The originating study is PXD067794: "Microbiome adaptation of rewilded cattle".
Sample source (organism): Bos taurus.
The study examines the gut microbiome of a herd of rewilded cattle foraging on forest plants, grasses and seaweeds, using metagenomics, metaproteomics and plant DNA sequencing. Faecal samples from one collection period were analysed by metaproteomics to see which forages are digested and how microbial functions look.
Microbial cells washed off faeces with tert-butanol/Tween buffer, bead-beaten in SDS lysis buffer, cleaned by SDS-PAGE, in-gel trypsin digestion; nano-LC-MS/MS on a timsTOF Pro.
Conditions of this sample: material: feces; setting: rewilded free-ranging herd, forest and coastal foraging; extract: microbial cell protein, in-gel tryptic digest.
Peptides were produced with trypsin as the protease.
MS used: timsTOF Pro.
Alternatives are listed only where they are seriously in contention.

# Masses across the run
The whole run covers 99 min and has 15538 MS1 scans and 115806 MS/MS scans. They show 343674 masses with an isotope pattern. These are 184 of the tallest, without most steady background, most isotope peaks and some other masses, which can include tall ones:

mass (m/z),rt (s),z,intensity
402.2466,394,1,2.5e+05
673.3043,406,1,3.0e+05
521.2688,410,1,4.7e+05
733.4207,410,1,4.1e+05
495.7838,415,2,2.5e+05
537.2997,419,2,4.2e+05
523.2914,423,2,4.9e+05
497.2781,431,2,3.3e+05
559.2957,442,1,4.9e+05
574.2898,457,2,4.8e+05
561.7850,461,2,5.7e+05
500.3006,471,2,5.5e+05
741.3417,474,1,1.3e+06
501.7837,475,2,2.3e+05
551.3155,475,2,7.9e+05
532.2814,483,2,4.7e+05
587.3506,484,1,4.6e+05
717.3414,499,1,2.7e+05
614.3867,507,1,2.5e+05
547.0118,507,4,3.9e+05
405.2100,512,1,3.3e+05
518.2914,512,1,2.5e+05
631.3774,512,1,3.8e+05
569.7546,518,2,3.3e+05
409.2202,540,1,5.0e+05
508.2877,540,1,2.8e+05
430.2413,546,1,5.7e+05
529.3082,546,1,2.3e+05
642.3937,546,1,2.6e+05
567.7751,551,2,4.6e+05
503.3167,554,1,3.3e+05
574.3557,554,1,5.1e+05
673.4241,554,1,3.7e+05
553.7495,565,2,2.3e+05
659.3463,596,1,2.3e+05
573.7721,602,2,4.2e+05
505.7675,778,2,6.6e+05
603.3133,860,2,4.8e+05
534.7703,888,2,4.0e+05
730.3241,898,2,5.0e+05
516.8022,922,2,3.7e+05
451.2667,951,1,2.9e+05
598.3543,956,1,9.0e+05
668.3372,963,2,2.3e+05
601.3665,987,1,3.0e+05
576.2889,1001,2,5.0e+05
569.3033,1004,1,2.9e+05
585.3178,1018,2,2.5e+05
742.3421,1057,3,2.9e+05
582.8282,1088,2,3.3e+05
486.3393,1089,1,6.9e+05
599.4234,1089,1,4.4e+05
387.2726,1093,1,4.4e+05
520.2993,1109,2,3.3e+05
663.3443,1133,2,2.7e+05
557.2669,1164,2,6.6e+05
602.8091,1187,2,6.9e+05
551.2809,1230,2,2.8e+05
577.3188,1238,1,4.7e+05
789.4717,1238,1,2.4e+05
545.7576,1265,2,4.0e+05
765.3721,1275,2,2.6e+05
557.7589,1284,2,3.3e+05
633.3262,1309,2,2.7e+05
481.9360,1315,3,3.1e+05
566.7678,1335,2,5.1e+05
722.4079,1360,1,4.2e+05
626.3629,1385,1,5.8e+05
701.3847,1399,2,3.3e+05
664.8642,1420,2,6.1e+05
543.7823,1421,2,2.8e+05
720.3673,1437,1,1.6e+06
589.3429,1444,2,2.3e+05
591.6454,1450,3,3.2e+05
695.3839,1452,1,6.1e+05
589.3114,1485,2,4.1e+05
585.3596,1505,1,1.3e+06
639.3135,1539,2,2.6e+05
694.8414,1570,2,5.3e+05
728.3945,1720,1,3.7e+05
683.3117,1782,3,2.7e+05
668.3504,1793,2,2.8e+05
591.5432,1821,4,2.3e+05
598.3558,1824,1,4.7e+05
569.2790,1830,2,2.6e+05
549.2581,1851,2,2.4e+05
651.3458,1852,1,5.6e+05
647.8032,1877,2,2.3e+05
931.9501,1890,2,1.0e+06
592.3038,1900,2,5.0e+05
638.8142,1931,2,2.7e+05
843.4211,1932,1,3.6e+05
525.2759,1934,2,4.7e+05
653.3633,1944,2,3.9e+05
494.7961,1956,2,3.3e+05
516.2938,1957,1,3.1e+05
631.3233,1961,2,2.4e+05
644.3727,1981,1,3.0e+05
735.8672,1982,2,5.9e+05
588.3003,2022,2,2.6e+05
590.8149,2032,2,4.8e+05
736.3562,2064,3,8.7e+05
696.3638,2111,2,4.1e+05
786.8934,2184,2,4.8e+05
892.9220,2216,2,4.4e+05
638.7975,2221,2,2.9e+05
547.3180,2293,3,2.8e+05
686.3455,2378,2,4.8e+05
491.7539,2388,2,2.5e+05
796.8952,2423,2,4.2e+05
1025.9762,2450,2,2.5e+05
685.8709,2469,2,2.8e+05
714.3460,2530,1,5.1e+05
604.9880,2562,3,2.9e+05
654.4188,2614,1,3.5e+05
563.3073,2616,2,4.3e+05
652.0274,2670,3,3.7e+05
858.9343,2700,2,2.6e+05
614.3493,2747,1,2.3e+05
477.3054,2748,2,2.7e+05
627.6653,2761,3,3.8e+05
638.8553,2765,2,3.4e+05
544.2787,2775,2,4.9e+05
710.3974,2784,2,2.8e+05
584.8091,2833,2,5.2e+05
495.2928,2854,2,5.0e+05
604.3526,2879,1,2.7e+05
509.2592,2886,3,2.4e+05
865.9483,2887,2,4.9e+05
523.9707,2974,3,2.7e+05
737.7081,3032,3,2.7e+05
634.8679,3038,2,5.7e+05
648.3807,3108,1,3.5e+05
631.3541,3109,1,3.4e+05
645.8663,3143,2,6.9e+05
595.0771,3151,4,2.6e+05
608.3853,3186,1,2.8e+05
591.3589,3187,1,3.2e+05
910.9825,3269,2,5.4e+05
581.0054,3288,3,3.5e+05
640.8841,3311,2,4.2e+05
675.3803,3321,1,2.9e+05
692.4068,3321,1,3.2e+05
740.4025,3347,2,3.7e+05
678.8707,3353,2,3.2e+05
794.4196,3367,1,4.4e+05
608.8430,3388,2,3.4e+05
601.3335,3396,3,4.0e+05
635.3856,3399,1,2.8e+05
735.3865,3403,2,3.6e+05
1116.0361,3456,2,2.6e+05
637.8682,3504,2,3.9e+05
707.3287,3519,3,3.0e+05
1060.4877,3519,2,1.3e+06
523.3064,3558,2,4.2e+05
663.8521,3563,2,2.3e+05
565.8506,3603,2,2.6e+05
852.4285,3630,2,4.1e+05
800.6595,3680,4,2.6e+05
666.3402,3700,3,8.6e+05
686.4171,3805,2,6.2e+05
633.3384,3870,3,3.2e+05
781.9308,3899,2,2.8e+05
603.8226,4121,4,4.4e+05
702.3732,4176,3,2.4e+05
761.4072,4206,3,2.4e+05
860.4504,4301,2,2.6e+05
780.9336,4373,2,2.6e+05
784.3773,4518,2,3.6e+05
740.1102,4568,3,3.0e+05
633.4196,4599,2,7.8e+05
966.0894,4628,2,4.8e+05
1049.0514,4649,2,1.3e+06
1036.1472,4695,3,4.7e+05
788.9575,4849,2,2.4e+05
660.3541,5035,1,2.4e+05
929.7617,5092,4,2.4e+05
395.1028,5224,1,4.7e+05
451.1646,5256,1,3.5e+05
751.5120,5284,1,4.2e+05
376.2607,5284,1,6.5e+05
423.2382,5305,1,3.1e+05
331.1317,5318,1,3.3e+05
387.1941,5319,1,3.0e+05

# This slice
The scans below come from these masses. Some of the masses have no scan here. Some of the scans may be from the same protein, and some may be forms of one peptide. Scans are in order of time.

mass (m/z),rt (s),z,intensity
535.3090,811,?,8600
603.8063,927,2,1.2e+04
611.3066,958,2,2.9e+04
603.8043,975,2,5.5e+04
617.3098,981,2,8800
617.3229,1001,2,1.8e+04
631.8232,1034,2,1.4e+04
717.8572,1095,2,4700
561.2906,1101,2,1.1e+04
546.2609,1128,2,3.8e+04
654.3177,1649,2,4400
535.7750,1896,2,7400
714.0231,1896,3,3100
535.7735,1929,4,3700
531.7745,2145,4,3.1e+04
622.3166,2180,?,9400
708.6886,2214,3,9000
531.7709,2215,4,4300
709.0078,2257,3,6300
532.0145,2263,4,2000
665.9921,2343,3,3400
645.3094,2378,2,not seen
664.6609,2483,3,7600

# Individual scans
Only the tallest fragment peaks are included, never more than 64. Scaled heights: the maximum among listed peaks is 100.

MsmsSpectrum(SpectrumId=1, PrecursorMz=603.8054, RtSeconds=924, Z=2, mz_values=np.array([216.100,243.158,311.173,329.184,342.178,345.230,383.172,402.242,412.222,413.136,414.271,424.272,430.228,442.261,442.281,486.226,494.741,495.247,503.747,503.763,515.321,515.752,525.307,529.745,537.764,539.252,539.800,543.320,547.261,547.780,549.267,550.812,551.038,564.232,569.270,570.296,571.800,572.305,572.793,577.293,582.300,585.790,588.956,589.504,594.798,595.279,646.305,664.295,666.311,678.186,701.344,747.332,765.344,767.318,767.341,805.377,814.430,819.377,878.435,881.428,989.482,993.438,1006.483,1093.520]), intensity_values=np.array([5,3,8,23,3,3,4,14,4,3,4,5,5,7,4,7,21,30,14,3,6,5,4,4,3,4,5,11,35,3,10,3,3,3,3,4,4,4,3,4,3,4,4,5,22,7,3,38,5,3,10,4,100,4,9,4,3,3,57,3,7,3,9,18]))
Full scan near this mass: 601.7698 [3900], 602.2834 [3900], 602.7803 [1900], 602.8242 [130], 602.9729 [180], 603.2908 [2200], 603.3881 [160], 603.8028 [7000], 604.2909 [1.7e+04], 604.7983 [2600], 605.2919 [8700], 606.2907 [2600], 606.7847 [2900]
Peak labels: [(765.344, "y7"), (878.435, "y8"), (664.295, "y6"), (547.261, "y10 2+"), (329.184, "b3"), (594.798, "p-H2O 2+"), (494.741, "y9-H2O 2+"), (1093.520, "y10"), (503.747, "y9 2+"), (402.242, "y4"), (543.320, "b5"), (549.267, "y5"), (701.344, "y7-CH4SO"), (1006.483, "y9"), (311.173, "b3-H2O"), (442.261, "b4"), (515.321, "a5"), (430.228, "internal SQLT"), (525.307, "b5-H2O"), (383.172, "y7 2+"), (747.332, "y7-H2O"), (414.271, "a4"), (805.377, "b7"), (814.430, "y8-CH4SO")]
What it could be:
- ISQLTN[Deamidated]M[Oxidation]GPTK, near certain, 99%
From: Fibrinogen beta chain (FGB, P02676)

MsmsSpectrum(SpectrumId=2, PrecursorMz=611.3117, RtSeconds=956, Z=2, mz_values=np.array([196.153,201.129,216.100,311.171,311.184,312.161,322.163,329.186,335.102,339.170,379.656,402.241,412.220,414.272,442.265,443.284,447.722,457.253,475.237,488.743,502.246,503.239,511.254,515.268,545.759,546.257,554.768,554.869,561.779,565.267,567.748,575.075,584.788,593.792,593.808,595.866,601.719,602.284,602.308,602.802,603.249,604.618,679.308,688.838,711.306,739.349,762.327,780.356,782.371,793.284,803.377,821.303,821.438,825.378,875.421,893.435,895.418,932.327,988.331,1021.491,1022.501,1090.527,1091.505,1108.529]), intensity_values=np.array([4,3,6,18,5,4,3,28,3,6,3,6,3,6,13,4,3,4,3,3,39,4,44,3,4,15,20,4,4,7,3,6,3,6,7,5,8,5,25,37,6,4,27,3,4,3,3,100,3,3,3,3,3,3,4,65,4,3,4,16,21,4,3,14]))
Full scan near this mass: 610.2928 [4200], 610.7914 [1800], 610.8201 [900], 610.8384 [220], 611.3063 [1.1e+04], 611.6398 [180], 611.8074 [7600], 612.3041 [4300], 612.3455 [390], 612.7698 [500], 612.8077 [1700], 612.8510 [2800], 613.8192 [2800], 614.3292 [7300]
Compared with scan 1, the neutral mass is about 15.01 Da heavier. Shared peaks include that scan's b3, b4 and y4. Moved by the same mass, divided by the ion's charge: scan 1's y6 to 679.308, y7 to 780.356, y8 to 893.435, y9 to 1021.491, y9 2+ to 511.254.
Peak labels: [(780.356, "y7"), (893.435, "y8"), (511.254, "y9 2+"), (502.246, "y9-H2O 2+"), (602.802, "p-NH3 2+"), (329.186, "b3"), (679.308, "y6"), (602.308, "p-H2O 2+"), (554.768, "y10 2+"), (311.171, "b3-H2O"), (1021.491, "y9"), (546.257, "y10-NH3 2+"), (1108.529, "y10"), (442.265, "b4"), (565.267, "y5"), (402.241, "y4"), (414.272, "a4"), (1090.527, "y10-H2O"), (875.421, "y8-H2O"), (312.161, "b3-NH3"), (545.759, "y10-H2O 2+"), (335.102, "internal NM[Dioxidation]G"), (1091.505, "y10-NH3")]
What it could be:
- ISQLTNM[Dioxidation]GPTK, very likely, 90%
From: Fibrinogen beta chain (FGB, P02676)

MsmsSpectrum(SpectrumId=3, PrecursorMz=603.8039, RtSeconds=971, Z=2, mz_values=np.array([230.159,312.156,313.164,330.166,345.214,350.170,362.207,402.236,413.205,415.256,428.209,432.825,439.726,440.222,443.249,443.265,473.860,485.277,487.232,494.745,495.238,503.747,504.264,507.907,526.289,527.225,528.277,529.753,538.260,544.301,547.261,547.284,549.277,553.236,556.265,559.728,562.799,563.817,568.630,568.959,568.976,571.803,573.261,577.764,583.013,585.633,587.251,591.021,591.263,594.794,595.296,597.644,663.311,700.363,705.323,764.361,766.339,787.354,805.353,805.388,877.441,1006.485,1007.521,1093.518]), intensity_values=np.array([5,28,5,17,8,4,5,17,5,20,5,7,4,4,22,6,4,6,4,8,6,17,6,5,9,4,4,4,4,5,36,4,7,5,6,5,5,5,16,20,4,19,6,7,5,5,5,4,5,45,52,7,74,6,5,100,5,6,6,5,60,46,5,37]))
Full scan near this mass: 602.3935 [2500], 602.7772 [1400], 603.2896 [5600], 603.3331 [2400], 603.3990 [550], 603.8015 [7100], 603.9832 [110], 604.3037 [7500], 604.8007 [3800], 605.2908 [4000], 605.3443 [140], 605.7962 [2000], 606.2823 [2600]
The same precursor as scan 1. A modification may sit on another residue here, which would move the fragments between the two sites. Shared peaks include scan 1's b7, y4, y5, y9, y9 2+, y10 and y10 2+.
Peak labels: [(764.361, "y7"), (663.311, "y6"), (877.441, "y8"), (595.296, "p-NH3 2+"), (1006.485, "y9"), (594.794, "p-H2O 2+"), (1093.518, "y10"), (547.261, "y10 2+"), (312.156, "b3-H2O"), (443.249, "b4"), (415.256, "a4"), (571.803, "p-CH4SO 2+"), (503.747, "y9 2+"), (330.166, "b3"), (402.236, "y4"), (526.289, "b5-H2O"), (345.214, "y3"), (494.745, "y9-H2O 2+"), (549.277, "y5"), (700.363, "y7-CH4SO"), (495.238, "y9-NH3 2+"), (787.354, "b7-H2O"), (544.301, "b5"), (805.388, "b7"), (538.260, "y10-H2O 2+")]
What it could be:
- ISQ[Deamidated]LTNM[Oxidation]GPTK, near certain, 99%
From: Fibrinogen beta chain (FGB, P02676)

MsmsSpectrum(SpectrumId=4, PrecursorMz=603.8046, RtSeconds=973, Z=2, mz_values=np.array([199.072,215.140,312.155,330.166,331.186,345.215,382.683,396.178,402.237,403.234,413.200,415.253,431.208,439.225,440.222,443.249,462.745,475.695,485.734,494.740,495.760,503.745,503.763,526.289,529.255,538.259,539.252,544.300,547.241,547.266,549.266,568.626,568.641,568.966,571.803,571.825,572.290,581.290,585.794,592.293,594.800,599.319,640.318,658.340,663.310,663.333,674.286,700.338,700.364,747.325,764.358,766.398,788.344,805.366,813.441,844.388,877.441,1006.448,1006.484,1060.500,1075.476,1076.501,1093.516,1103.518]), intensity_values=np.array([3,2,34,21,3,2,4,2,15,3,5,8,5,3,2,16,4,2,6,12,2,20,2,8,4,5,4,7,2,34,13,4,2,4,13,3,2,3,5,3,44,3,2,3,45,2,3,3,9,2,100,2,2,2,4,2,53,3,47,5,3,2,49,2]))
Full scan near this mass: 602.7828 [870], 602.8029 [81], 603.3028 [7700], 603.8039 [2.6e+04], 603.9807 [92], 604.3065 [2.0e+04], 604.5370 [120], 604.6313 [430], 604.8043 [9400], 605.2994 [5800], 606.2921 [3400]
The same precursor as scan 3 and at about the same time. Recurring here: scan 3's y5, y6, y7, y8, y9, y9 2+, y10 and y10 2+.
Peak labels: [(764.358, "y7"), (877.441, "y8"), (1093.516, "y10"), (1006.484, "y9"), (663.310, "y6"), (594.800, "p-H2O 2+"), (547.266, "y10 2+"), (312.155, "b3-H2O"), (330.166, "b3"), (503.745, "y9 2+"), (443.249, "b4"), (402.237, "y4"), (571.803, "p-CH4SO 2+"), (549.266, "y5"), (494.740, "y9-H2O 2+"), (700.364, "y7-CH4SO"), (526.289, "b5-H2O"), (415.253, "a4"), (544.300, "b5"), (1060.500, "b10"), (538.259, "y10-H2O 2+"), (382.683, "y7 2+"), (813.441, "y8-CH4SO"), (439.225, "y8 2+"), (658.340, "b6"), (844.388, "b8-H2O"), (345.215, "y3"), (805.366, "b7"), (788.344, "b7-NH3"), (1076.501, "y10-NH3"), (747.325, "y7-NH3"), (215.140, "internal LT")]
What it could be:
- ISQ[Deamidated]LTNM[Oxidation]GPTK, near certain, 99%
From: Fibrinogen beta chain (FGB, P02676)

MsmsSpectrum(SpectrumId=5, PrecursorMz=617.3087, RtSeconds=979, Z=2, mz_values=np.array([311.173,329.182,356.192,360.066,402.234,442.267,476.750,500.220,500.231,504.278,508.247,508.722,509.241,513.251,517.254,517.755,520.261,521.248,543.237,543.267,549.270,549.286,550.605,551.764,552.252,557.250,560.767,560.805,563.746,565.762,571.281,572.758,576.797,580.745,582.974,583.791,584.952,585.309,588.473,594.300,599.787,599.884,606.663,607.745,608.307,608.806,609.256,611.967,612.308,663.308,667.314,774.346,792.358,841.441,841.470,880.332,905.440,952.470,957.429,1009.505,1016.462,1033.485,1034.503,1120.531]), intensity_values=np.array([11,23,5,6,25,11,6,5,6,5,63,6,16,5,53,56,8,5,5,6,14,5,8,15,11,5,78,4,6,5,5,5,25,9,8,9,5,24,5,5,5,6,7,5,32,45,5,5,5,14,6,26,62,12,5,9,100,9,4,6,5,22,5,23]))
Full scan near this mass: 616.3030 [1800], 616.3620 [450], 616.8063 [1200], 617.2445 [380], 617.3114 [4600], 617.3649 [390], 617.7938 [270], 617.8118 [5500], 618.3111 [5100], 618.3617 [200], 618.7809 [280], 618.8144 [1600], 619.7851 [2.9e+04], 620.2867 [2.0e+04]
Compared with scan 1, this peptide measures about 27.01 Da heavier. Shared peaks include scan 1's b3, b4, y4 and y5. Moved by the same mass, divided by the ion's charge: scan 1's y7 to 792.358, y8 to 905.440, y9 to 1033.485, y9 2+ to 517.254, y10 to 1120.531.
Peak labels: [(905.440, "y8"), (560.767, "y10 2+"), (508.247, "y9-H2O 2+"), (792.358, "y7"), (517.755, "y9 2+ iso1"), (517.254, "y9 2+"), (608.806, "p-NH3 2+"), (608.307, "p-H2O 2+"), (774.346, "y7-H2O"), (402.234, "y4"), (585.309, "p-CH4SO 2+"), (1120.531, "y10"), (329.182, "b3"), (1033.485, "y9"), (551.764, "y10-H2O 2+"), (663.308, "y6"), (549.270, "y5"), (841.441, "y8-CH4SO"), (442.267, "b4"), (311.173, "b3-H2O"), (552.252, "y10-NH3 2+"), (1016.462, "y9-NH3")]
What it could be:
- ISQLT[Formyl]NM[Oxidation]GPTK, very likely, 90%
From: Fibrinogen beta chain (FGB, P02676)

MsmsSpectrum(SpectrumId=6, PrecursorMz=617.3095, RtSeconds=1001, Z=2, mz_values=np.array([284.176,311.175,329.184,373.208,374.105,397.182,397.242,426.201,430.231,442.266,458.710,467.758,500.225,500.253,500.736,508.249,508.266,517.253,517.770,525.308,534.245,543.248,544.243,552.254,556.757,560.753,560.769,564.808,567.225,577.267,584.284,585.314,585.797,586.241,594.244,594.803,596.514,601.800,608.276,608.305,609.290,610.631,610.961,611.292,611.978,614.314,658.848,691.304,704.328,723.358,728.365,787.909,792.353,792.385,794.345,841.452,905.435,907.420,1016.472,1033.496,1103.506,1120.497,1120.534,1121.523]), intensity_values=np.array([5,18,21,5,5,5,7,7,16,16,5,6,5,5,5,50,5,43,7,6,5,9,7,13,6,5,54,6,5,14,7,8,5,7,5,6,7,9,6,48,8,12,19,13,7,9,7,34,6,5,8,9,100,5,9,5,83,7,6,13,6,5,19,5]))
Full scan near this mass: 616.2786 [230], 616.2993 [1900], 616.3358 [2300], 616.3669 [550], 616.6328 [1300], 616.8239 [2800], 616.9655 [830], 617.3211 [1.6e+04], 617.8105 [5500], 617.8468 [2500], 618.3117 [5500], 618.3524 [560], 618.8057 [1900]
The same precursor as scan 5 and at about the same time. A modification may sit on another residue here, which would move the fragments between the two sites. Recurring here: scan 5's b3, b4, y7, y8, y9, y9 2+, y10 and y10 2+.
Peak labels: [(792.353, "y7"), (905.435, "y8"), (560.769, "y10 2+"), (508.249, "y9-H2O 2+"), (608.305, "p-H2O 2+"), (517.253, "y9 2+"), (691.304, "y6"), (329.184, "b3"), (1120.534, "y10"), (311.175, "b3-H2O"), (430.231, "y4"), (442.266, "b4"), (577.267, "y5"), (552.254, "y10-NH3 2+"), (1033.496, "y9"), (585.314, "p-CH4SO 2+"), (1016.472, "y9-NH3"), (1103.506, "y10-NH3"), (525.308, "b5-H2O"), (373.208, "y3")]
What it could be:
- ISQLTNM[Oxidation]GPT[Formyl]K, very likely, 90%
From: Fibrinogen beta chain (FGB, P02676)

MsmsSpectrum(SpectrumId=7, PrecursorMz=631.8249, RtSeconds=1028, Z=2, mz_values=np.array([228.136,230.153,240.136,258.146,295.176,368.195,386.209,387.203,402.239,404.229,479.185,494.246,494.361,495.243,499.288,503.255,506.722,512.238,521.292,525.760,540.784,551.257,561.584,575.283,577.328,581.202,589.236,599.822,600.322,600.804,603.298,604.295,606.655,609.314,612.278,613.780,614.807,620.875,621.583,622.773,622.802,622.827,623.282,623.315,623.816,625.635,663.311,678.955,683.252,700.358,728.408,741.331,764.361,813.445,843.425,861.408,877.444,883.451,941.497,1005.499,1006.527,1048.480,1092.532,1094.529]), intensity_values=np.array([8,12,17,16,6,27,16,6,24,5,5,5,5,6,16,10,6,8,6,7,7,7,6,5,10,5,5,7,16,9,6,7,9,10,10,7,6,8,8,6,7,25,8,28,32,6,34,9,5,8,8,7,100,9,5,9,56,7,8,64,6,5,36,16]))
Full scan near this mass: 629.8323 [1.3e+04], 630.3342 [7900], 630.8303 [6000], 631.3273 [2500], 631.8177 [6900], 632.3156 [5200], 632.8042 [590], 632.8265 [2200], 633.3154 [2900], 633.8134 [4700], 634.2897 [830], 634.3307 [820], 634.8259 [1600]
Relative to scan 4, the neutral mass is about 56.04 Da heavier. Recurring here: that scan's y4, y6, y7 and y8. Moved by the same mass: scan 4's b3 to 386.209, b4 to 499.288, b7 to 861.408.
Peak labels: [(764.361, "y7"), (1005.499, "y9"), (877.444, "y8"), (1092.532, "y10"), (663.311, "y6"), (623.816, "p-NH3 2+ iso1"), (623.315, "p-NH3 2+"), (368.195, "b3-H2O"), (622.827, "p-H2O 2+"), (402.239, "y4"), (240.136, "b2-H2O"), (499.288, "b4"), (258.146, "b2"), (386.209, "b3"), (230.153, "a2"), (503.255, "y9 2+"), (813.445, "y8-CH4SO"), (861.408, "b7"), (700.358, "y7-CH4SO"), (599.822, "p-CH4SO 2+"), (494.246, "y9-H2O 2+")]
What it could be:
- [Carbamidomethyl]-ISQLTNM[Oxidation]GPTK, likely, 70%
From: Fibrinogen beta chain (FGB, P02676), if the peptide is right

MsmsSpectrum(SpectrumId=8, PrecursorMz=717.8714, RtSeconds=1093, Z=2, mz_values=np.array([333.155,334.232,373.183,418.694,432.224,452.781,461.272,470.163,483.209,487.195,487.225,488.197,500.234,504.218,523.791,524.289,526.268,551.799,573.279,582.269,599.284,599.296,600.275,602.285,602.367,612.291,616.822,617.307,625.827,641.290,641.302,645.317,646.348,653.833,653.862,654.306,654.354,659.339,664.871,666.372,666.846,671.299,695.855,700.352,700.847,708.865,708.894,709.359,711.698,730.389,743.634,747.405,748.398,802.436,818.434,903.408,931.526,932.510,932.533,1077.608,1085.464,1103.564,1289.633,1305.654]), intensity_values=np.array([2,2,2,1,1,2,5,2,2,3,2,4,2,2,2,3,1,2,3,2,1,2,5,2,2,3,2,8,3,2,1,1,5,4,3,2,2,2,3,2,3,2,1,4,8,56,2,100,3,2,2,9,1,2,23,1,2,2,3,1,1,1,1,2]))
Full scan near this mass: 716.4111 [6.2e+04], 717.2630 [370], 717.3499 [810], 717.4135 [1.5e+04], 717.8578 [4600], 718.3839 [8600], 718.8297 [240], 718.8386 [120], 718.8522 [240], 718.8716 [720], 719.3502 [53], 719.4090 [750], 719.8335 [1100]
Peak labels: [(709.359, "p-NH3 2+"), (708.865, "p-H2O 2+"), (818.434, "y8"), (747.405, "y7"), (617.307, "b6"), (646.348, "y6"), (600.275, "b6-NH3"), (461.272, "y4"), (653.833, "y13 2+"), (487.195, "b5-NH3"), (932.533, "y9 iso1"), (333.155, "b3"), (931.526, "y9"), (504.218, "b5"), (616.822, "y12-NH3 2+"), (599.296, "b6-H2O"), (551.799, "y11 2+"), (645.317, "y13-NH3 2+"), (1289.633, "y13-NH3"), (432.224, "internal FGNI")]
What it could be:
- QGFGNIATNAEGKK, near certain, 99%
From: Fibrinogen beta chain (FGB, P02676)

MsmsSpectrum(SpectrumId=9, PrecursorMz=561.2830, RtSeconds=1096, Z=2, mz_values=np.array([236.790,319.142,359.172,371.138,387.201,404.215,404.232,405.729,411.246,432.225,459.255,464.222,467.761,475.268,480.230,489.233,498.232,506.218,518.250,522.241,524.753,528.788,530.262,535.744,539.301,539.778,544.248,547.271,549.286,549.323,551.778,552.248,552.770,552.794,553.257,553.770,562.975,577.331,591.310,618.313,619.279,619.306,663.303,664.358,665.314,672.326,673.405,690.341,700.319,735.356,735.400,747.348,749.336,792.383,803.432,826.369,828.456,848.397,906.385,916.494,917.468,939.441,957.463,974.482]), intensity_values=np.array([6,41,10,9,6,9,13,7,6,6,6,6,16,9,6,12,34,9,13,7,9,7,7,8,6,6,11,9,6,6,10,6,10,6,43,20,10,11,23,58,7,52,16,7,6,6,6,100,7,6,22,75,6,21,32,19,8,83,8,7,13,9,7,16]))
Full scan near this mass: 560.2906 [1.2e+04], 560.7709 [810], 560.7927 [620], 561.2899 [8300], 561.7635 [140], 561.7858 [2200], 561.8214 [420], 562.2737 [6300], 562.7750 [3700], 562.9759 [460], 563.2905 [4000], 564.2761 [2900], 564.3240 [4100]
Peak labels: [(690.341, "y7"), (619.306, "y6"), (319.142, "b3"), (803.432, "y8"), (974.482, "y10"), (404.232, "a4"), (917.468, "y9"), (518.250, "y5"), (552.770, "p-NH3 2+"), (404.215, "y4"), (957.463, "y10-NH3"), (432.225, "b4"), (672.326, "y7-H2O")]
What it could be:
- FGNIATNAEGK, near certain, 99%
From: Fibrinogen beta chain (FGB, P02676)

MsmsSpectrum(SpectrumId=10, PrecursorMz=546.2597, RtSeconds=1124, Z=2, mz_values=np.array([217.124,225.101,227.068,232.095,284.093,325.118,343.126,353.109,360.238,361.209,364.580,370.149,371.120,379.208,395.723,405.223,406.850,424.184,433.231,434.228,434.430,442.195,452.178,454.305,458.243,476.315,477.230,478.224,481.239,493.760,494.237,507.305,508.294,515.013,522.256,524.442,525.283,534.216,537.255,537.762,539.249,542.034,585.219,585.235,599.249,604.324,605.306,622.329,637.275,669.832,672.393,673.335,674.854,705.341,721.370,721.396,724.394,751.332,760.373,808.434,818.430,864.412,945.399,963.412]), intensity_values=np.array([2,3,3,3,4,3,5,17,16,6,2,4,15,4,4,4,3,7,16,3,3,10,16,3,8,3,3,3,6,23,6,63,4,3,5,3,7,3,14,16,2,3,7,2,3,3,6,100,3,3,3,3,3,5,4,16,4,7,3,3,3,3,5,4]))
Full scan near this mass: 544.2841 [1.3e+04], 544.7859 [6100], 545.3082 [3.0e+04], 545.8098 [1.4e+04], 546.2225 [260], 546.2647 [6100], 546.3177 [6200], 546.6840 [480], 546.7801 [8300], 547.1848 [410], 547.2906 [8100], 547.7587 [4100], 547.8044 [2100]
Peak labels: [(622.329, "y5"), (507.305, "y4"), (353.109, "b4-H2O"), (360.238, "y3"), (537.762, "p-H2O 2+ iso1"), (721.396, "y6"), (452.178, "b5-H2O"), (433.231, "y8 2+"), (371.120, "b4"), (537.255, "p-H2O 2+"), (585.219, "b6"), (361.209, "y6 2+"), (605.306, "y5-NH3"), (945.399, "b9"), (343.126, "a4"), (227.068, "b2"), (604.324, "y5-H2O"), (808.434, "y7")]
What it could be:
- [Gln->pyro-Glu]-QDGSVDFGRK, near certain, 99%
From: Fibrinogen beta chain (FGB, P02676)

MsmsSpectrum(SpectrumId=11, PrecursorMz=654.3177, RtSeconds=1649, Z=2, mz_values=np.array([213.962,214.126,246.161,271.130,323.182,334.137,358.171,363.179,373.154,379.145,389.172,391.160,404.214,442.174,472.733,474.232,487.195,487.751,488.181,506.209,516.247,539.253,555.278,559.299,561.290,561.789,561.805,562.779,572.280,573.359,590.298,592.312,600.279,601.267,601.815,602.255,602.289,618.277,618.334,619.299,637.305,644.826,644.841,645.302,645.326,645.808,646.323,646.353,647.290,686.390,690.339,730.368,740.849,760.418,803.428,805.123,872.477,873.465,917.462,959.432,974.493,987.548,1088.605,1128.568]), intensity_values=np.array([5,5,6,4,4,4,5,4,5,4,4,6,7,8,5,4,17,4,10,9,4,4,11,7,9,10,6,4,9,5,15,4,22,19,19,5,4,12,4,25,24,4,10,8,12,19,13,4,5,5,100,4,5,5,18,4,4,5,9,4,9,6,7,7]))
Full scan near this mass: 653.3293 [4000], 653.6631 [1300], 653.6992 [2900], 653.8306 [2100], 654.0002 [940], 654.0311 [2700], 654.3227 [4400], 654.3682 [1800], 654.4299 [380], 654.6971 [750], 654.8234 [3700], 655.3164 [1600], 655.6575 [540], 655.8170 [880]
Against scan 9, this peptide measures about 186.07 Da heavier. The peaks in common include that scan's y4, y6, y7, y8, y9 and y10.
Peak labels: [(690.339, "y7"), (619.299, "y6"), (600.279, "b6-H2O"), (645.808, "p-NH3 2+"), (601.267, "b6-NH3"), (803.428, "y8"), (487.195, "b5-H2O"), (618.277, "b6"), (561.789, "y11 2+ iso1"), (488.181, "b5-NH3"), (561.290, "y11 2+"), (974.493, "y10"), (917.462, "y9"), (645.302, "p-H2O 2+"), (404.214, "y4"), (391.160, "b4"), (358.171, "internal ATNA"), (373.154, "b4-H2O"), (334.137, "b3"), (487.751, "y10 2+"), (602.289, "y6-NH3")]
What it could be:
- Q[Deamidated]GFGNIATNAEGK, near certain, 98%
From: Fibrinogen beta chain (FGB, P02676)

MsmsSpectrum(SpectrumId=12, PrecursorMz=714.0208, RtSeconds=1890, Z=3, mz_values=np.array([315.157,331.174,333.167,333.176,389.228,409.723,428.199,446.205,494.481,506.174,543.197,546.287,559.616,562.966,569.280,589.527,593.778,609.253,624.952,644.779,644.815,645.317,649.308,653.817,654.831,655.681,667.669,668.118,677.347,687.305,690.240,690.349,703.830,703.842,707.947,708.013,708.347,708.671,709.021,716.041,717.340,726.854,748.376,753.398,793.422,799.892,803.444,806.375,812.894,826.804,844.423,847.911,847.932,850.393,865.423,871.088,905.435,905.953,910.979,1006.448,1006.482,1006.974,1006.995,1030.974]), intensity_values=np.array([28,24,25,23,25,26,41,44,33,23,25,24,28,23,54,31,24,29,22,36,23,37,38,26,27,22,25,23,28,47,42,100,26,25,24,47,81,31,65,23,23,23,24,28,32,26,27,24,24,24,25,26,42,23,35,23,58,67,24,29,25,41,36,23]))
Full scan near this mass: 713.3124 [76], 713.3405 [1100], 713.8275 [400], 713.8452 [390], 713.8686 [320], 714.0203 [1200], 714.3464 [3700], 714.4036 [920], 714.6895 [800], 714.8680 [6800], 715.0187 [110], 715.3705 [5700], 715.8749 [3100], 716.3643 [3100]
Peak labels: [(690.349, "y7"), (708.347, "p-NH3 3+"), (905.435, "y17 2+"), (708.013, "p-H2O 3+"), (446.205, "b3"), (847.932, "y16 2+"), (428.199, "b3-H2O"), (645.317, "y13-NH3 2+"), (653.817, "y13 2+"), (1006.482, "y18 2+"), (331.174, "b2"), (333.176, "y3"), (644.815, "y13-H2O 2+"), (717.340, "b12-NH3 2+")]
What it could be:
- KW[Oxidation]DPYKQGFGNIATNAEGK, long shot, 35%
From: Fibrinogen beta chain (FGB, P02676), if the peptide is right

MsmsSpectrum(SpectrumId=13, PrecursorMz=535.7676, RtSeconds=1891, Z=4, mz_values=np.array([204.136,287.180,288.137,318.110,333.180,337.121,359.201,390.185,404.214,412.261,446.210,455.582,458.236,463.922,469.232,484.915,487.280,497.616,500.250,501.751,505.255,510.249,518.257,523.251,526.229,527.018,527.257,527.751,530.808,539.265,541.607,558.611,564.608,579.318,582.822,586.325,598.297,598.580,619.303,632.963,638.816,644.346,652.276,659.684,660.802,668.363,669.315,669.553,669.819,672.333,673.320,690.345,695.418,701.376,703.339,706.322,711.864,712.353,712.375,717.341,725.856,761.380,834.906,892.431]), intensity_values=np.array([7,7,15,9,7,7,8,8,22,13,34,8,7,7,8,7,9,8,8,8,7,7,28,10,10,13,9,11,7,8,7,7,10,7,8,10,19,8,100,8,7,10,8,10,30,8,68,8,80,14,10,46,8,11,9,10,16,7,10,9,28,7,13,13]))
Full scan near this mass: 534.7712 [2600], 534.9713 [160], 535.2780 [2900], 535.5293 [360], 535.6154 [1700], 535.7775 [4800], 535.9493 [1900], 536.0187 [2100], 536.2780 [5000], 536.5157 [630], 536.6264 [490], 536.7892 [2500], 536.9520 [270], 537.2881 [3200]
Compared with scan 9, this peptide measures about 1018.49 Da heavier. Shared peaks include scan 9's y4, y5, y6 and y7.
Peak labels: [(619.303, "y6"), (669.819, "b11 2+ iso1"), (669.315, "b11 2+"), (690.345, "y7"), (446.210, "b3"), (660.802, "b11-NH3 2+"), (725.856, "b12 2+"), (518.257, "y5"), (404.214, "y4"), (672.333, "y7-H2O"), (706.322, "b5"), (526.229, "b4-NH3"), (673.320, "y7-NH3"), (717.341, "b12-NH3 2+"), (318.110, "internal W[Oxidation]D"), (500.250, "y5-H2O"), (204.136, "y2"), (333.180, "y3"), (510.249, "b8 2+"), (761.380, "b13 2+"), (541.607, "b14 3+")]
What it could be:
- KW[Oxidation]DPYKQGFGNIATNAEGK, likely, 70%
From: Fibrinogen beta chain (FGB, P02676), if the peptide is right

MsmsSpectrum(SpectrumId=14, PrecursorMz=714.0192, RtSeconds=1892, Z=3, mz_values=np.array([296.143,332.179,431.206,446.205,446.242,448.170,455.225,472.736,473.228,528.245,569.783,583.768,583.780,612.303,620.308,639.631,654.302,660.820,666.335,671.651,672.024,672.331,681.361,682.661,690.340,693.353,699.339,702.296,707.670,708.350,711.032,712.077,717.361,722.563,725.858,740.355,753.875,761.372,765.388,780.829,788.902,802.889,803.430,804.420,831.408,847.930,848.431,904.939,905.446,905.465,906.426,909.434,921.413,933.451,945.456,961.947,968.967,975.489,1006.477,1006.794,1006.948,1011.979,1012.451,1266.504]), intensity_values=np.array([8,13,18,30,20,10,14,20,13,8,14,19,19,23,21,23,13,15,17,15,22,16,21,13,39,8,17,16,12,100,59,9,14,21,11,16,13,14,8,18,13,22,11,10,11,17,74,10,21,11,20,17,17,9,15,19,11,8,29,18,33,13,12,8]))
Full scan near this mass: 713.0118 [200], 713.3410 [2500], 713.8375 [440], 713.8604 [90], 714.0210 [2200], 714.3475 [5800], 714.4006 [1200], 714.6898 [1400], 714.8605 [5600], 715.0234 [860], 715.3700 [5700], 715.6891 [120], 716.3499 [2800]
Peak labels: [(708.350, "p-NH3 3+"), (690.340, "y7"), (446.205, "b3"), (1006.477, "y18 2+"), (612.303, "b10 2+"), (802.889, "b14-H2O 2+"), (905.446, "y17 2+"), (472.736, "b7-H2O 2+"), (583.780, "b9 2+"), (847.930, "y16 2+"), (672.331, "y7-H2O"), (945.456, "b7-NH3"), (761.372, "b13 2+"), (473.228, "b7-NH3 2+"), (803.430, "y8"), (725.858, "b12 2+"), (968.967, "b17 2+")]
What it could be:
- KW[Oxidation]DPYKQGFGNIATNAEGK, very likely, 90%
From: Fibrinogen beta chain (FGB, P02676)

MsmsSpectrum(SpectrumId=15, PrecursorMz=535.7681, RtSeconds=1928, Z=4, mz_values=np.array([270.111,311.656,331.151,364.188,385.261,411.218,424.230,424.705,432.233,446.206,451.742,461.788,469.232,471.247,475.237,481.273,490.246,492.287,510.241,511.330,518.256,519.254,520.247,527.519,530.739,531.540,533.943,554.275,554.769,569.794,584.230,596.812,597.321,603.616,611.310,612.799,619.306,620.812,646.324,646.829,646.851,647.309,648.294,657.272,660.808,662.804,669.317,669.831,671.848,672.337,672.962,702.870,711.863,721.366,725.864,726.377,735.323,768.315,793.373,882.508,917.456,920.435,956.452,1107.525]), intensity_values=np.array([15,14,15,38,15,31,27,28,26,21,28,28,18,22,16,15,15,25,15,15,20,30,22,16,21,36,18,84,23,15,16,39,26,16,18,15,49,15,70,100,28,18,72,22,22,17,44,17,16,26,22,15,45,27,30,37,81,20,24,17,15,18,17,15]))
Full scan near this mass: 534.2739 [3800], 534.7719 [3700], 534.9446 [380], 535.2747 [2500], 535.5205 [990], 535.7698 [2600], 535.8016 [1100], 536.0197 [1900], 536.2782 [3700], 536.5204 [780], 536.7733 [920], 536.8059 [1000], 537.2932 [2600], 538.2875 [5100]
Peak labels: [(619.306, "y6"), (669.317, "b11 2+"), (725.864, "b12 2+"), (672.337, "y7-H2O"), (660.808, "b11-NH3 2+"), (446.206, "b3"), (518.256, "y5"), (510.241, "b8 2+"), (917.456, "y9")]
What it could be:
- KW[Oxidation]DPYKQGFGNIATNAEGK, long shot, 35%
From: Fibrinogen beta chain (FGB, P02676), if the peptide is right

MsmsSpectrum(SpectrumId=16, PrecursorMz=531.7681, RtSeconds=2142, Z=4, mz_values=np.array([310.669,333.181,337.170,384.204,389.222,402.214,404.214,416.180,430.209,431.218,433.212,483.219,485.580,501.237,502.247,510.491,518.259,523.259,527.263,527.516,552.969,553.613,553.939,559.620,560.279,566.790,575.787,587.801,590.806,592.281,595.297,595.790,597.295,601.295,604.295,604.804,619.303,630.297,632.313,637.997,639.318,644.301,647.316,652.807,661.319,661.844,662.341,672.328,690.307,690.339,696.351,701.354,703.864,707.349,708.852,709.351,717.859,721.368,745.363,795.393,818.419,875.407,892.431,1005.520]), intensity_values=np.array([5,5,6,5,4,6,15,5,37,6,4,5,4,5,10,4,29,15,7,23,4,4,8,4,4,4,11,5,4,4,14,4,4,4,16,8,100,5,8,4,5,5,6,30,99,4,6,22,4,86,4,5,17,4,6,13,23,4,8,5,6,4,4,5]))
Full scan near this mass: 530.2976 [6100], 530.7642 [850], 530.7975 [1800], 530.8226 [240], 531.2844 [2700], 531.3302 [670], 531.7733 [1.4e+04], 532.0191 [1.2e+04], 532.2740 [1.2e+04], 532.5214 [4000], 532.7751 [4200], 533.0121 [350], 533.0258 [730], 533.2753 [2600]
Compared with scan 14, the neutral mass is about 15.99 Da lighter. The peaks in common include that scan's y7. Moved by the same mass, divided by the ion's charge: that scan's b3 to 430.209, b9 2+ to 575.787, b10 2+ to 604.295, b12 2+ to 717.859.
Peak labels: [(619.303, "y6"), (661.319, "b11 2+"), (690.339, "y7"), (430.209, "b3"), (652.807, "b11-NH3 2+"), (518.259, "y5"), (527.516, "p-NH3 4+"), (717.859, "b12 2+"), (672.328, "y7-H2O"), (604.295, "b10 2+"), (404.214, "y4"), (595.297, "b10-H2O 2+"), (709.351, "b12-NH3 2+"), (575.787, "b9 2+"), (502.247, "b8 2+"), (527.263, "b4"), (708.852, "b12-H2O 2+"), (818.419, "b6"), (402.214, "y8 2+"), (795.393, "b14-NH3 2+"), (416.180, "internal TNAE"), (333.181, "y3"), (501.237, "y5-NH3"), (566.790, "b9-H2O 2+"), (595.790, "b10-NH3 2+"), (721.368, "internal PYKQGF"), (601.295, "y6-H2O")]
What it could be:
- KWDPYKQGFGNIATNAEGK, near certain, 99%
From: Fibrinogen beta chain (FGB, P02676)

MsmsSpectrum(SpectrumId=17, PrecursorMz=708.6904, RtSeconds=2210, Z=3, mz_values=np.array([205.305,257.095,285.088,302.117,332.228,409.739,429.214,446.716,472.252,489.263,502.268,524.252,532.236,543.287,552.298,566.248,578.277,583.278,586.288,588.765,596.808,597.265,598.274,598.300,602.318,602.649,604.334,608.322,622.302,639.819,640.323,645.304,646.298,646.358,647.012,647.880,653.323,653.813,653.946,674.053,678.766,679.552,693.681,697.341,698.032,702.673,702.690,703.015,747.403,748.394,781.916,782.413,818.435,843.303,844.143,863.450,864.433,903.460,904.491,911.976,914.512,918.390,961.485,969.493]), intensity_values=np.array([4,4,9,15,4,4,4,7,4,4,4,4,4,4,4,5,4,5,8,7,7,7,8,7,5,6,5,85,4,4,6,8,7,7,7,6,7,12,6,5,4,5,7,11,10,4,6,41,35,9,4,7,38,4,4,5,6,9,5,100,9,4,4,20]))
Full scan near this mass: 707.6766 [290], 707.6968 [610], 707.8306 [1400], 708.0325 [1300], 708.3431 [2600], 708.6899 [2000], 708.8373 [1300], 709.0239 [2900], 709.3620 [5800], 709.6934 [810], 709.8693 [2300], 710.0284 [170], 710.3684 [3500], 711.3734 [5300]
Compared with scan 8, the neutral mass is about 689.32 Da heavier. The peaks in common include that scan's y6, y7 and y8.
Peak labels: [(911.976, "y17 2+"), (608.322, "y17 3+"), (703.015, "p-NH3 3+"), (818.435, "y8"), (747.403, "y7"), (969.493, "y18 2+"), (302.117, "b2"), (653.813, "b11 2+"), (903.460, "y17-NH3 2+"), (645.304, "b11-NH3 2+"), (597.265, "b10 2+"), (782.413, "y15 2+ iso1"), (588.765, "b10-NH3 2+"), (646.358, "y6"), (702.690, "p-H2O 3+"), (863.450, "y16 2+"), (781.916, "y15 2+"), (543.287, "y11-NH3 2+"), (332.228, "y3")]
What it could be:
- WDPYKQGFGNIATNAEGKK, near certain, 99%
From: Fibrinogen beta chain (FGB, P02676)

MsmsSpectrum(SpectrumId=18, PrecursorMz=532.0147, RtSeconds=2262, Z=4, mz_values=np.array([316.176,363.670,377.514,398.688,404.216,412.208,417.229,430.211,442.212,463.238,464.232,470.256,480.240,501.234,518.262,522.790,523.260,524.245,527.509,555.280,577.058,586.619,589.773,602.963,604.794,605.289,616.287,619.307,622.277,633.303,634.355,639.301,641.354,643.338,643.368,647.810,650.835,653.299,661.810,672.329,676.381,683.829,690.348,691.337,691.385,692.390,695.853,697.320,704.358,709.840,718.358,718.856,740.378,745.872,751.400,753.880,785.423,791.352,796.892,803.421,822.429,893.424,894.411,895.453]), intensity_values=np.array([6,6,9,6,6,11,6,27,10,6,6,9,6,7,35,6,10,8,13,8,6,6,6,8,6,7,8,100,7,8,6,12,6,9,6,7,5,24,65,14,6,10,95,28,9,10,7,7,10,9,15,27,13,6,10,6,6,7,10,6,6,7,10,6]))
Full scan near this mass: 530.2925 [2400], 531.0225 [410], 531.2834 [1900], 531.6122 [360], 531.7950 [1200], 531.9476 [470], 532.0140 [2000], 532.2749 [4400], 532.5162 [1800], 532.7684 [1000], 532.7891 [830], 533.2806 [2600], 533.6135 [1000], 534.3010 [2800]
Against scan 16, the neutral mass is about 0.99 Da heavier. Recurring here: scan 16's b3, y4, y5, y6 and y7. Shifted by that mass, divided by the ion's charge: scan 16's b10 2+ to 604.794, b11 2+ to 661.810, b12 2+ to 718.358.
Peak labels: [(619.307, "y6"), (690.348, "y7"), (661.810, "b11 2+"), (518.262, "y5"), (430.211, "b3"), (653.299, "b11-NH3 2+"), (718.358, "b12 2+"), (672.329, "y7-H2O"), (527.509, "p-H2O 4+"), (412.208, "b3-H2O"), (709.840, "b12-NH3 2+"), (501.234, "y5-NH3"), (785.423, "y8-H2O"), (404.216, "y4"), (803.421, "y8"), (604.794, "b10 2+"), (753.880, "b13 2+")]
What it could be:
- KWDPYKQ[Deamidated]GFGNIATNAEGK, likely, 70%
- KWDPYKQGFGN[Deamidated]IATNAEGK, long shot, 5%
From: Fibrinogen beta chain (FGB, P02676), if the peptide is right

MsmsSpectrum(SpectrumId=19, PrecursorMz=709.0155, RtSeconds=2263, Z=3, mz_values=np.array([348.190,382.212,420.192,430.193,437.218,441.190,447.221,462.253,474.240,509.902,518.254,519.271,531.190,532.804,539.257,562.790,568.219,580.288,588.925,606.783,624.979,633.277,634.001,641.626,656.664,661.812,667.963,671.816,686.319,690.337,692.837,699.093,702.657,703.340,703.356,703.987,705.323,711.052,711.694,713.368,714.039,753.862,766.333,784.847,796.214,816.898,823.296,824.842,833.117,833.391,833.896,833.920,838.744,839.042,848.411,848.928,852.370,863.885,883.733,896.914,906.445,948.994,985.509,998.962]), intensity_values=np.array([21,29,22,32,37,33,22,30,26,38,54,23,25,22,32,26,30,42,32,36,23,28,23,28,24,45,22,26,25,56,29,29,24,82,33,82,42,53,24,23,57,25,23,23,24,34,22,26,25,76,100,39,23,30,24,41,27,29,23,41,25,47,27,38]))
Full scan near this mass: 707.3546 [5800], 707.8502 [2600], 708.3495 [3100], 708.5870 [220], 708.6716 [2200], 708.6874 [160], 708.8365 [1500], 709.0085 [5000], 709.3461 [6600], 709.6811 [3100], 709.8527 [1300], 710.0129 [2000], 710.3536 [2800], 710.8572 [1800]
Peak labels: [(703.340, "p-NH3 3+"), (690.337, "b5"), (518.254, "y5"), (661.812, "b11 2+"), (896.914, "y17-H2O 2+"), (998.962, "y18 2+"), (474.240, "b7 2+"), (753.862, "b13 2+"), (848.411, "y16 2+")]
What it could be:
- KWDPYKQ[Deamidated]GFGNIATNAEGK, toss-up, 50%
- KWDPYKQGFGN[Deamidated]IATNAEGK, long shot, 15%
From: Fibrinogen beta chain (FGB, P02676), if the peptide is right

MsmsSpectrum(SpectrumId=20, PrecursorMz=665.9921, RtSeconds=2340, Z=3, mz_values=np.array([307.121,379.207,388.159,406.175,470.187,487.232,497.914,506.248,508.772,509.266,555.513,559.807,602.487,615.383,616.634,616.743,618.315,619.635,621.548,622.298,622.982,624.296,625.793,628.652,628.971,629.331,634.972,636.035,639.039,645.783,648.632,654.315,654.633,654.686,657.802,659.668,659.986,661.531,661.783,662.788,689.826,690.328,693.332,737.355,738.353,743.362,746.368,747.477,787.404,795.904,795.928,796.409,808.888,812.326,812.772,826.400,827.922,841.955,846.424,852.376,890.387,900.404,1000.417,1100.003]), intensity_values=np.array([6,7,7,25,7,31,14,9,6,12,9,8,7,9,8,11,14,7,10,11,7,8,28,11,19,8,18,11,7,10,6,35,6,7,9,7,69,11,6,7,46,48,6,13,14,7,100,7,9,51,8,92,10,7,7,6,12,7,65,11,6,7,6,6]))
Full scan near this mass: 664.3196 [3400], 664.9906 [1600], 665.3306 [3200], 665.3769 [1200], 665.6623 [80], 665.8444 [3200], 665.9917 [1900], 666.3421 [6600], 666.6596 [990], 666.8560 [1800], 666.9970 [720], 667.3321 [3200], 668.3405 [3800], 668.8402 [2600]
Peak labels: [(746.368, "y13 2+"), (796.409, "y14 2+ iso1"), (659.986, "p-H2O 3+"), (846.424, "y15 2+"), (795.904, "y14 2+"), (690.328, "y12 2+ iso1"), (689.826, "y12 2+"), (487.232, "b5-H2O"), (625.793, "y11 2+"), (406.175, "b4"), (618.315, "b6"), (737.355, "y7"), (852.376, "y8"), (388.159, "b4-H2O"), (743.362, "b14-NH3 2+"), (379.207, "y3"), (693.332, "b13-H2O 2+"), (508.772, "b9 2+")]
What it could be:
- GGW[Trp->Kynurenin]TVIQNRQDGSVDFGR, very likely, 85%
From: Fibrinogen beta chain (FGB, P02676)

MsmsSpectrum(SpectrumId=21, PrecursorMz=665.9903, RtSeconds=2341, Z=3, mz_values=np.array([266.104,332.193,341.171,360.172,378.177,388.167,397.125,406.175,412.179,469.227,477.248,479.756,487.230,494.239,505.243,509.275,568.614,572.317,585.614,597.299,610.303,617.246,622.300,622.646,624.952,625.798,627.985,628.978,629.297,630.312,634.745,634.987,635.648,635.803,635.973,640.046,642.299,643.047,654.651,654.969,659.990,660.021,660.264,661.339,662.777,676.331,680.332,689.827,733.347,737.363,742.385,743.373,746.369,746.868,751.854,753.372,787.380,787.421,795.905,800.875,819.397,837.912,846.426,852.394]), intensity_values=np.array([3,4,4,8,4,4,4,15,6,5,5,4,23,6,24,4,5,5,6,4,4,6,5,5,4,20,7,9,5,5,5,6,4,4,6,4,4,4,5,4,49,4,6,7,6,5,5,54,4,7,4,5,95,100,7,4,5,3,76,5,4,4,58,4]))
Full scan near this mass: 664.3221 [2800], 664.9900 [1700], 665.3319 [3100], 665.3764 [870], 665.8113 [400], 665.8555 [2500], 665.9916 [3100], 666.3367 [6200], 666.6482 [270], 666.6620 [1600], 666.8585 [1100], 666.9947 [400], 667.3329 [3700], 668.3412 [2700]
Same precursor as scan 20 and at about the same time. Shared peaks include that scan's b4, y7, y8, y11 2+, y12 2+, y14 2+ and y15 2+.
Peak labels: [(746.369, "b7"), (795.905, "y14 2+"), (846.426, "y15 2+"), (689.827, "y12 2+"), (659.990, "p-H2O 3+"), (505.243, "b5"), (487.230, "b5-H2O"), (625.798, "y11 2+"), (406.175, "b4"), (360.172, "y7-H2O 2+"), (737.363, "y7"), (494.239, "y4"), (630.312, "b11 2+"), (680.332, "y6"), (800.875, "b15-NH3 2+"), (787.380, "y14-NH3 2+"), (477.248, "a5"), (837.912, "y15-NH3 2+"), (852.394, "y8"), (388.167, "b4-H2O"), (378.177, "a4")]
What it could be:
- GGW[Trp->Kynurenin]TVIQNRQDGSVDFGR, very likely, 85%
From: Fibrinogen beta chain (FGB, P02676)

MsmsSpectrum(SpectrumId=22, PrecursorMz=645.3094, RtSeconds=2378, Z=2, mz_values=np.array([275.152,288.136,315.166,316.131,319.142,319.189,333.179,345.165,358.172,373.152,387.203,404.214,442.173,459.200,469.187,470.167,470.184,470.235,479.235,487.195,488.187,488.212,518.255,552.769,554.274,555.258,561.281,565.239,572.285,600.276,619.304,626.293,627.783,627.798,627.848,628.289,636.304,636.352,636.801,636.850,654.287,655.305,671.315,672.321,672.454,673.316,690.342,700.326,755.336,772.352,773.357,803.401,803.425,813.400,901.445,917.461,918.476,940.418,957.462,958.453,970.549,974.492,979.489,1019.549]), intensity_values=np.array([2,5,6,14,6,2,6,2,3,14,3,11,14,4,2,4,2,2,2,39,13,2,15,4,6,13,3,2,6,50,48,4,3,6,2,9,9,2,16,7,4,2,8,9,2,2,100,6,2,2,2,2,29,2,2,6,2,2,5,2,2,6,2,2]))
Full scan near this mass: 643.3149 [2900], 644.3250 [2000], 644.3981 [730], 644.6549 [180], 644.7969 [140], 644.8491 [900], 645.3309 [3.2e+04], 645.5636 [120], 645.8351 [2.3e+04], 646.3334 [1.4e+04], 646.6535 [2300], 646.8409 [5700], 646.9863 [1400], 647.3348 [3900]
Relative to scan 11, the neutral mass is about 18.02 Da lighter. The peaks in common include that scan's y4, y6, y7, y8, y9, y10 and y11 2+. Moved by the same mass: scan 11's b4 to 373.152.
Peak labels: [(690.342, "y7"), (600.276, "b6"), (619.304, "y6"), (487.195, "b5"), (803.425, "y8"), (636.801, "p-NH3 2+"), (518.255, "y5"), (316.131, "b3"), (373.152, "b4"), (404.214, "y4"), (672.321, "y7-H2O"), (636.304, "p-H2O 2+"), (671.315, "b7"), (319.142, "internal FGN"), (315.166, "y3-H2O"), (917.461, "y9"), (572.285, "a6"), (974.492, "y10"), (333.179, "y3"), (288.136, "a3"), (957.462, "y10-NH3"), (552.769, "y11-NH3 2+"), (470.167, "b5-NH3"), (654.287, "b7-NH3"), (459.200, "a5"), (561.281, "y11 2+"), (358.172, "internal ATNA"), (940.418, "b10-NH3"), (479.235, "y10-NH3 2+"), (772.352, "b8"), (673.316, "y7-NH3"), (755.336, "b8-NH3"), (469.187, "b5-H2O")]
What it could be:
- [Gln->pyro-Glu]-QGFGNIATNAEGK, near certain, 99%
From: Fibrinogen beta chain (FGB, P02676)

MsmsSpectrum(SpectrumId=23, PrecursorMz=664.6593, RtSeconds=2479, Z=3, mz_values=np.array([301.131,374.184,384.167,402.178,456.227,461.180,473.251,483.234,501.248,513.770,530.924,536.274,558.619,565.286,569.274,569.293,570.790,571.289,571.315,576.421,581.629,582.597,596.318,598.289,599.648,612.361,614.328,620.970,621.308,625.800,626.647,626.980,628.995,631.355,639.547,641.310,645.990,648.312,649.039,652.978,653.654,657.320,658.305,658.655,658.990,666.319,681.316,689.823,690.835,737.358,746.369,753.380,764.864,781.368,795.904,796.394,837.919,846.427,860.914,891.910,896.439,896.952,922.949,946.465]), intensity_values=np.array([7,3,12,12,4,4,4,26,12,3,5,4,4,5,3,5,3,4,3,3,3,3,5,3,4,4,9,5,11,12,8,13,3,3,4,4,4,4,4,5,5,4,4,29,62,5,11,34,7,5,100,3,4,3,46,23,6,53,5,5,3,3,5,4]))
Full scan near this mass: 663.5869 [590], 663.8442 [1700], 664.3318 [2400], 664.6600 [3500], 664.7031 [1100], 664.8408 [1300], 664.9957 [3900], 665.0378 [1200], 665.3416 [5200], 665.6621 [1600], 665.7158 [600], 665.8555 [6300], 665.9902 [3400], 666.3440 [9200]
Compared with scan 21, this peptide measures about 3.99 Da lighter. The peaks in common include scan 21's y7, y11 2+, y12 2+, y14 2+ and y15 2+. Shifted by that mass: that scan's b4 to 402.178, b5 to 501.248.
Peak labels: [(746.369, "y13 2+"), (658.990, "p-NH3 3+"), (846.427, "y15 2+"), (795.904, "y14 2+"), (689.823, "y12 2+"), (658.655, "p-H2O 3+"), (483.234, "b5-H2O"), (626.980, "y16 3+ iso1"), (501.248, "b5"), (384.167, "b4-H2O"), (402.178, "b4"), (625.800, "y11 2+"), (681.316, "y12-NH3 2+"), (614.328, "b6"), (626.647, "y16 3+"), (301.131, "b3"), (837.919, "y15-NH3 2+"), (596.318, "b6-H2O"), (737.358, "y7"), (648.312, "b12-NH3 2+"), (473.251, "a5"), (571.289, "b10 2+ iso1"), (570.790, "b10 2+"), (374.184, "a4")]
What it could be:
- GGWTVIQNRQDGSVDFGR, very likely, 90%
From: Fibrinogen beta chain (FGB, P02676)

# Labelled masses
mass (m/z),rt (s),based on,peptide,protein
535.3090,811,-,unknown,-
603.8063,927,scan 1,ISQLTN[Deamidated]M[Oxidation]GPTK,FGB
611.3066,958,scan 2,ISQLTNM[Dioxidation]GPTK,FGB
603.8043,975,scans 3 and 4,ISQ[Deamidated]LTNM[Oxidation]GPTK,FGB
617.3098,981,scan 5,ISQLT[Formyl]NM[Oxidation]GPTK,FGB
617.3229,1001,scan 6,ISQLTNM[Oxidation]GPT[Formyl]K,FGB
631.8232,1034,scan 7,[Carbamidomethyl]-ISQLTNM[Oxidation]GPTK (uncertain),"FGB, if the peptide is right"
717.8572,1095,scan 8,QGFGNIATNAEGKK,FGB
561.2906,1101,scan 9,FGNIATNAEGK,FGB
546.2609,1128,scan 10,[Gln->pyro-Glu]-QDGSVDFGRK,FGB
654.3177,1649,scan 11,Q[Deamidated]GFGNIATNAEGK,FGB
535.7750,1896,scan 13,KW[Oxidation]DPYKQGFGNIATNAEGK (uncertain),"FGB, if the peptide is right"
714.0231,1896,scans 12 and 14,KW[Oxidation]DPYKQGFGNIATNAEGK,FGB
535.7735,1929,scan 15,KW[Oxidation]DPYKQGFGNIATNAEGK (only a guess),"FGB, if the peptide is right"
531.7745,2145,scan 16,KWDPYKQGFGNIATNAEGK,FGB
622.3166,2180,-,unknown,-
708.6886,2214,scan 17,WDPYKQGFGNIATNAEGKK,FGB
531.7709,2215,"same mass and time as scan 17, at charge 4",WDPYKQGFGNIATNAEGKK,FGB
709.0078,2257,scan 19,KWDPYKQ[Deamidated]GFGNIATNAEGK (only a guess),"FGB, if the peptide is right"
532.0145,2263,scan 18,KWDPYKQ[Deamidated]GFGNIATNAEGK (uncertain),"FGB, if the peptide is right"
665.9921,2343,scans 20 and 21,GGW[Trp->Kynurenin]TVIQNRQDGSVDFGR,FGB
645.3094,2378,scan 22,[Gln->pyro-Glu]-QGFGNIATNAEGK,FGB
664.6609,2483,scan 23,GGWTVIQNRQDGSVDFGR,FGB

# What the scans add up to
- Scans 1, 2, 3, 4, 5, 6, 8, 9, 10, 11, 14, 16, 17, 20, 21, 22 and 23: 8 peptides of Fibrinogen beta chain (FGB, P02676). These scans cover residues 254-291 and 306-316 of its 468 residues. Scans 7, 12, 13, 15, 18 and 19 may belong here too.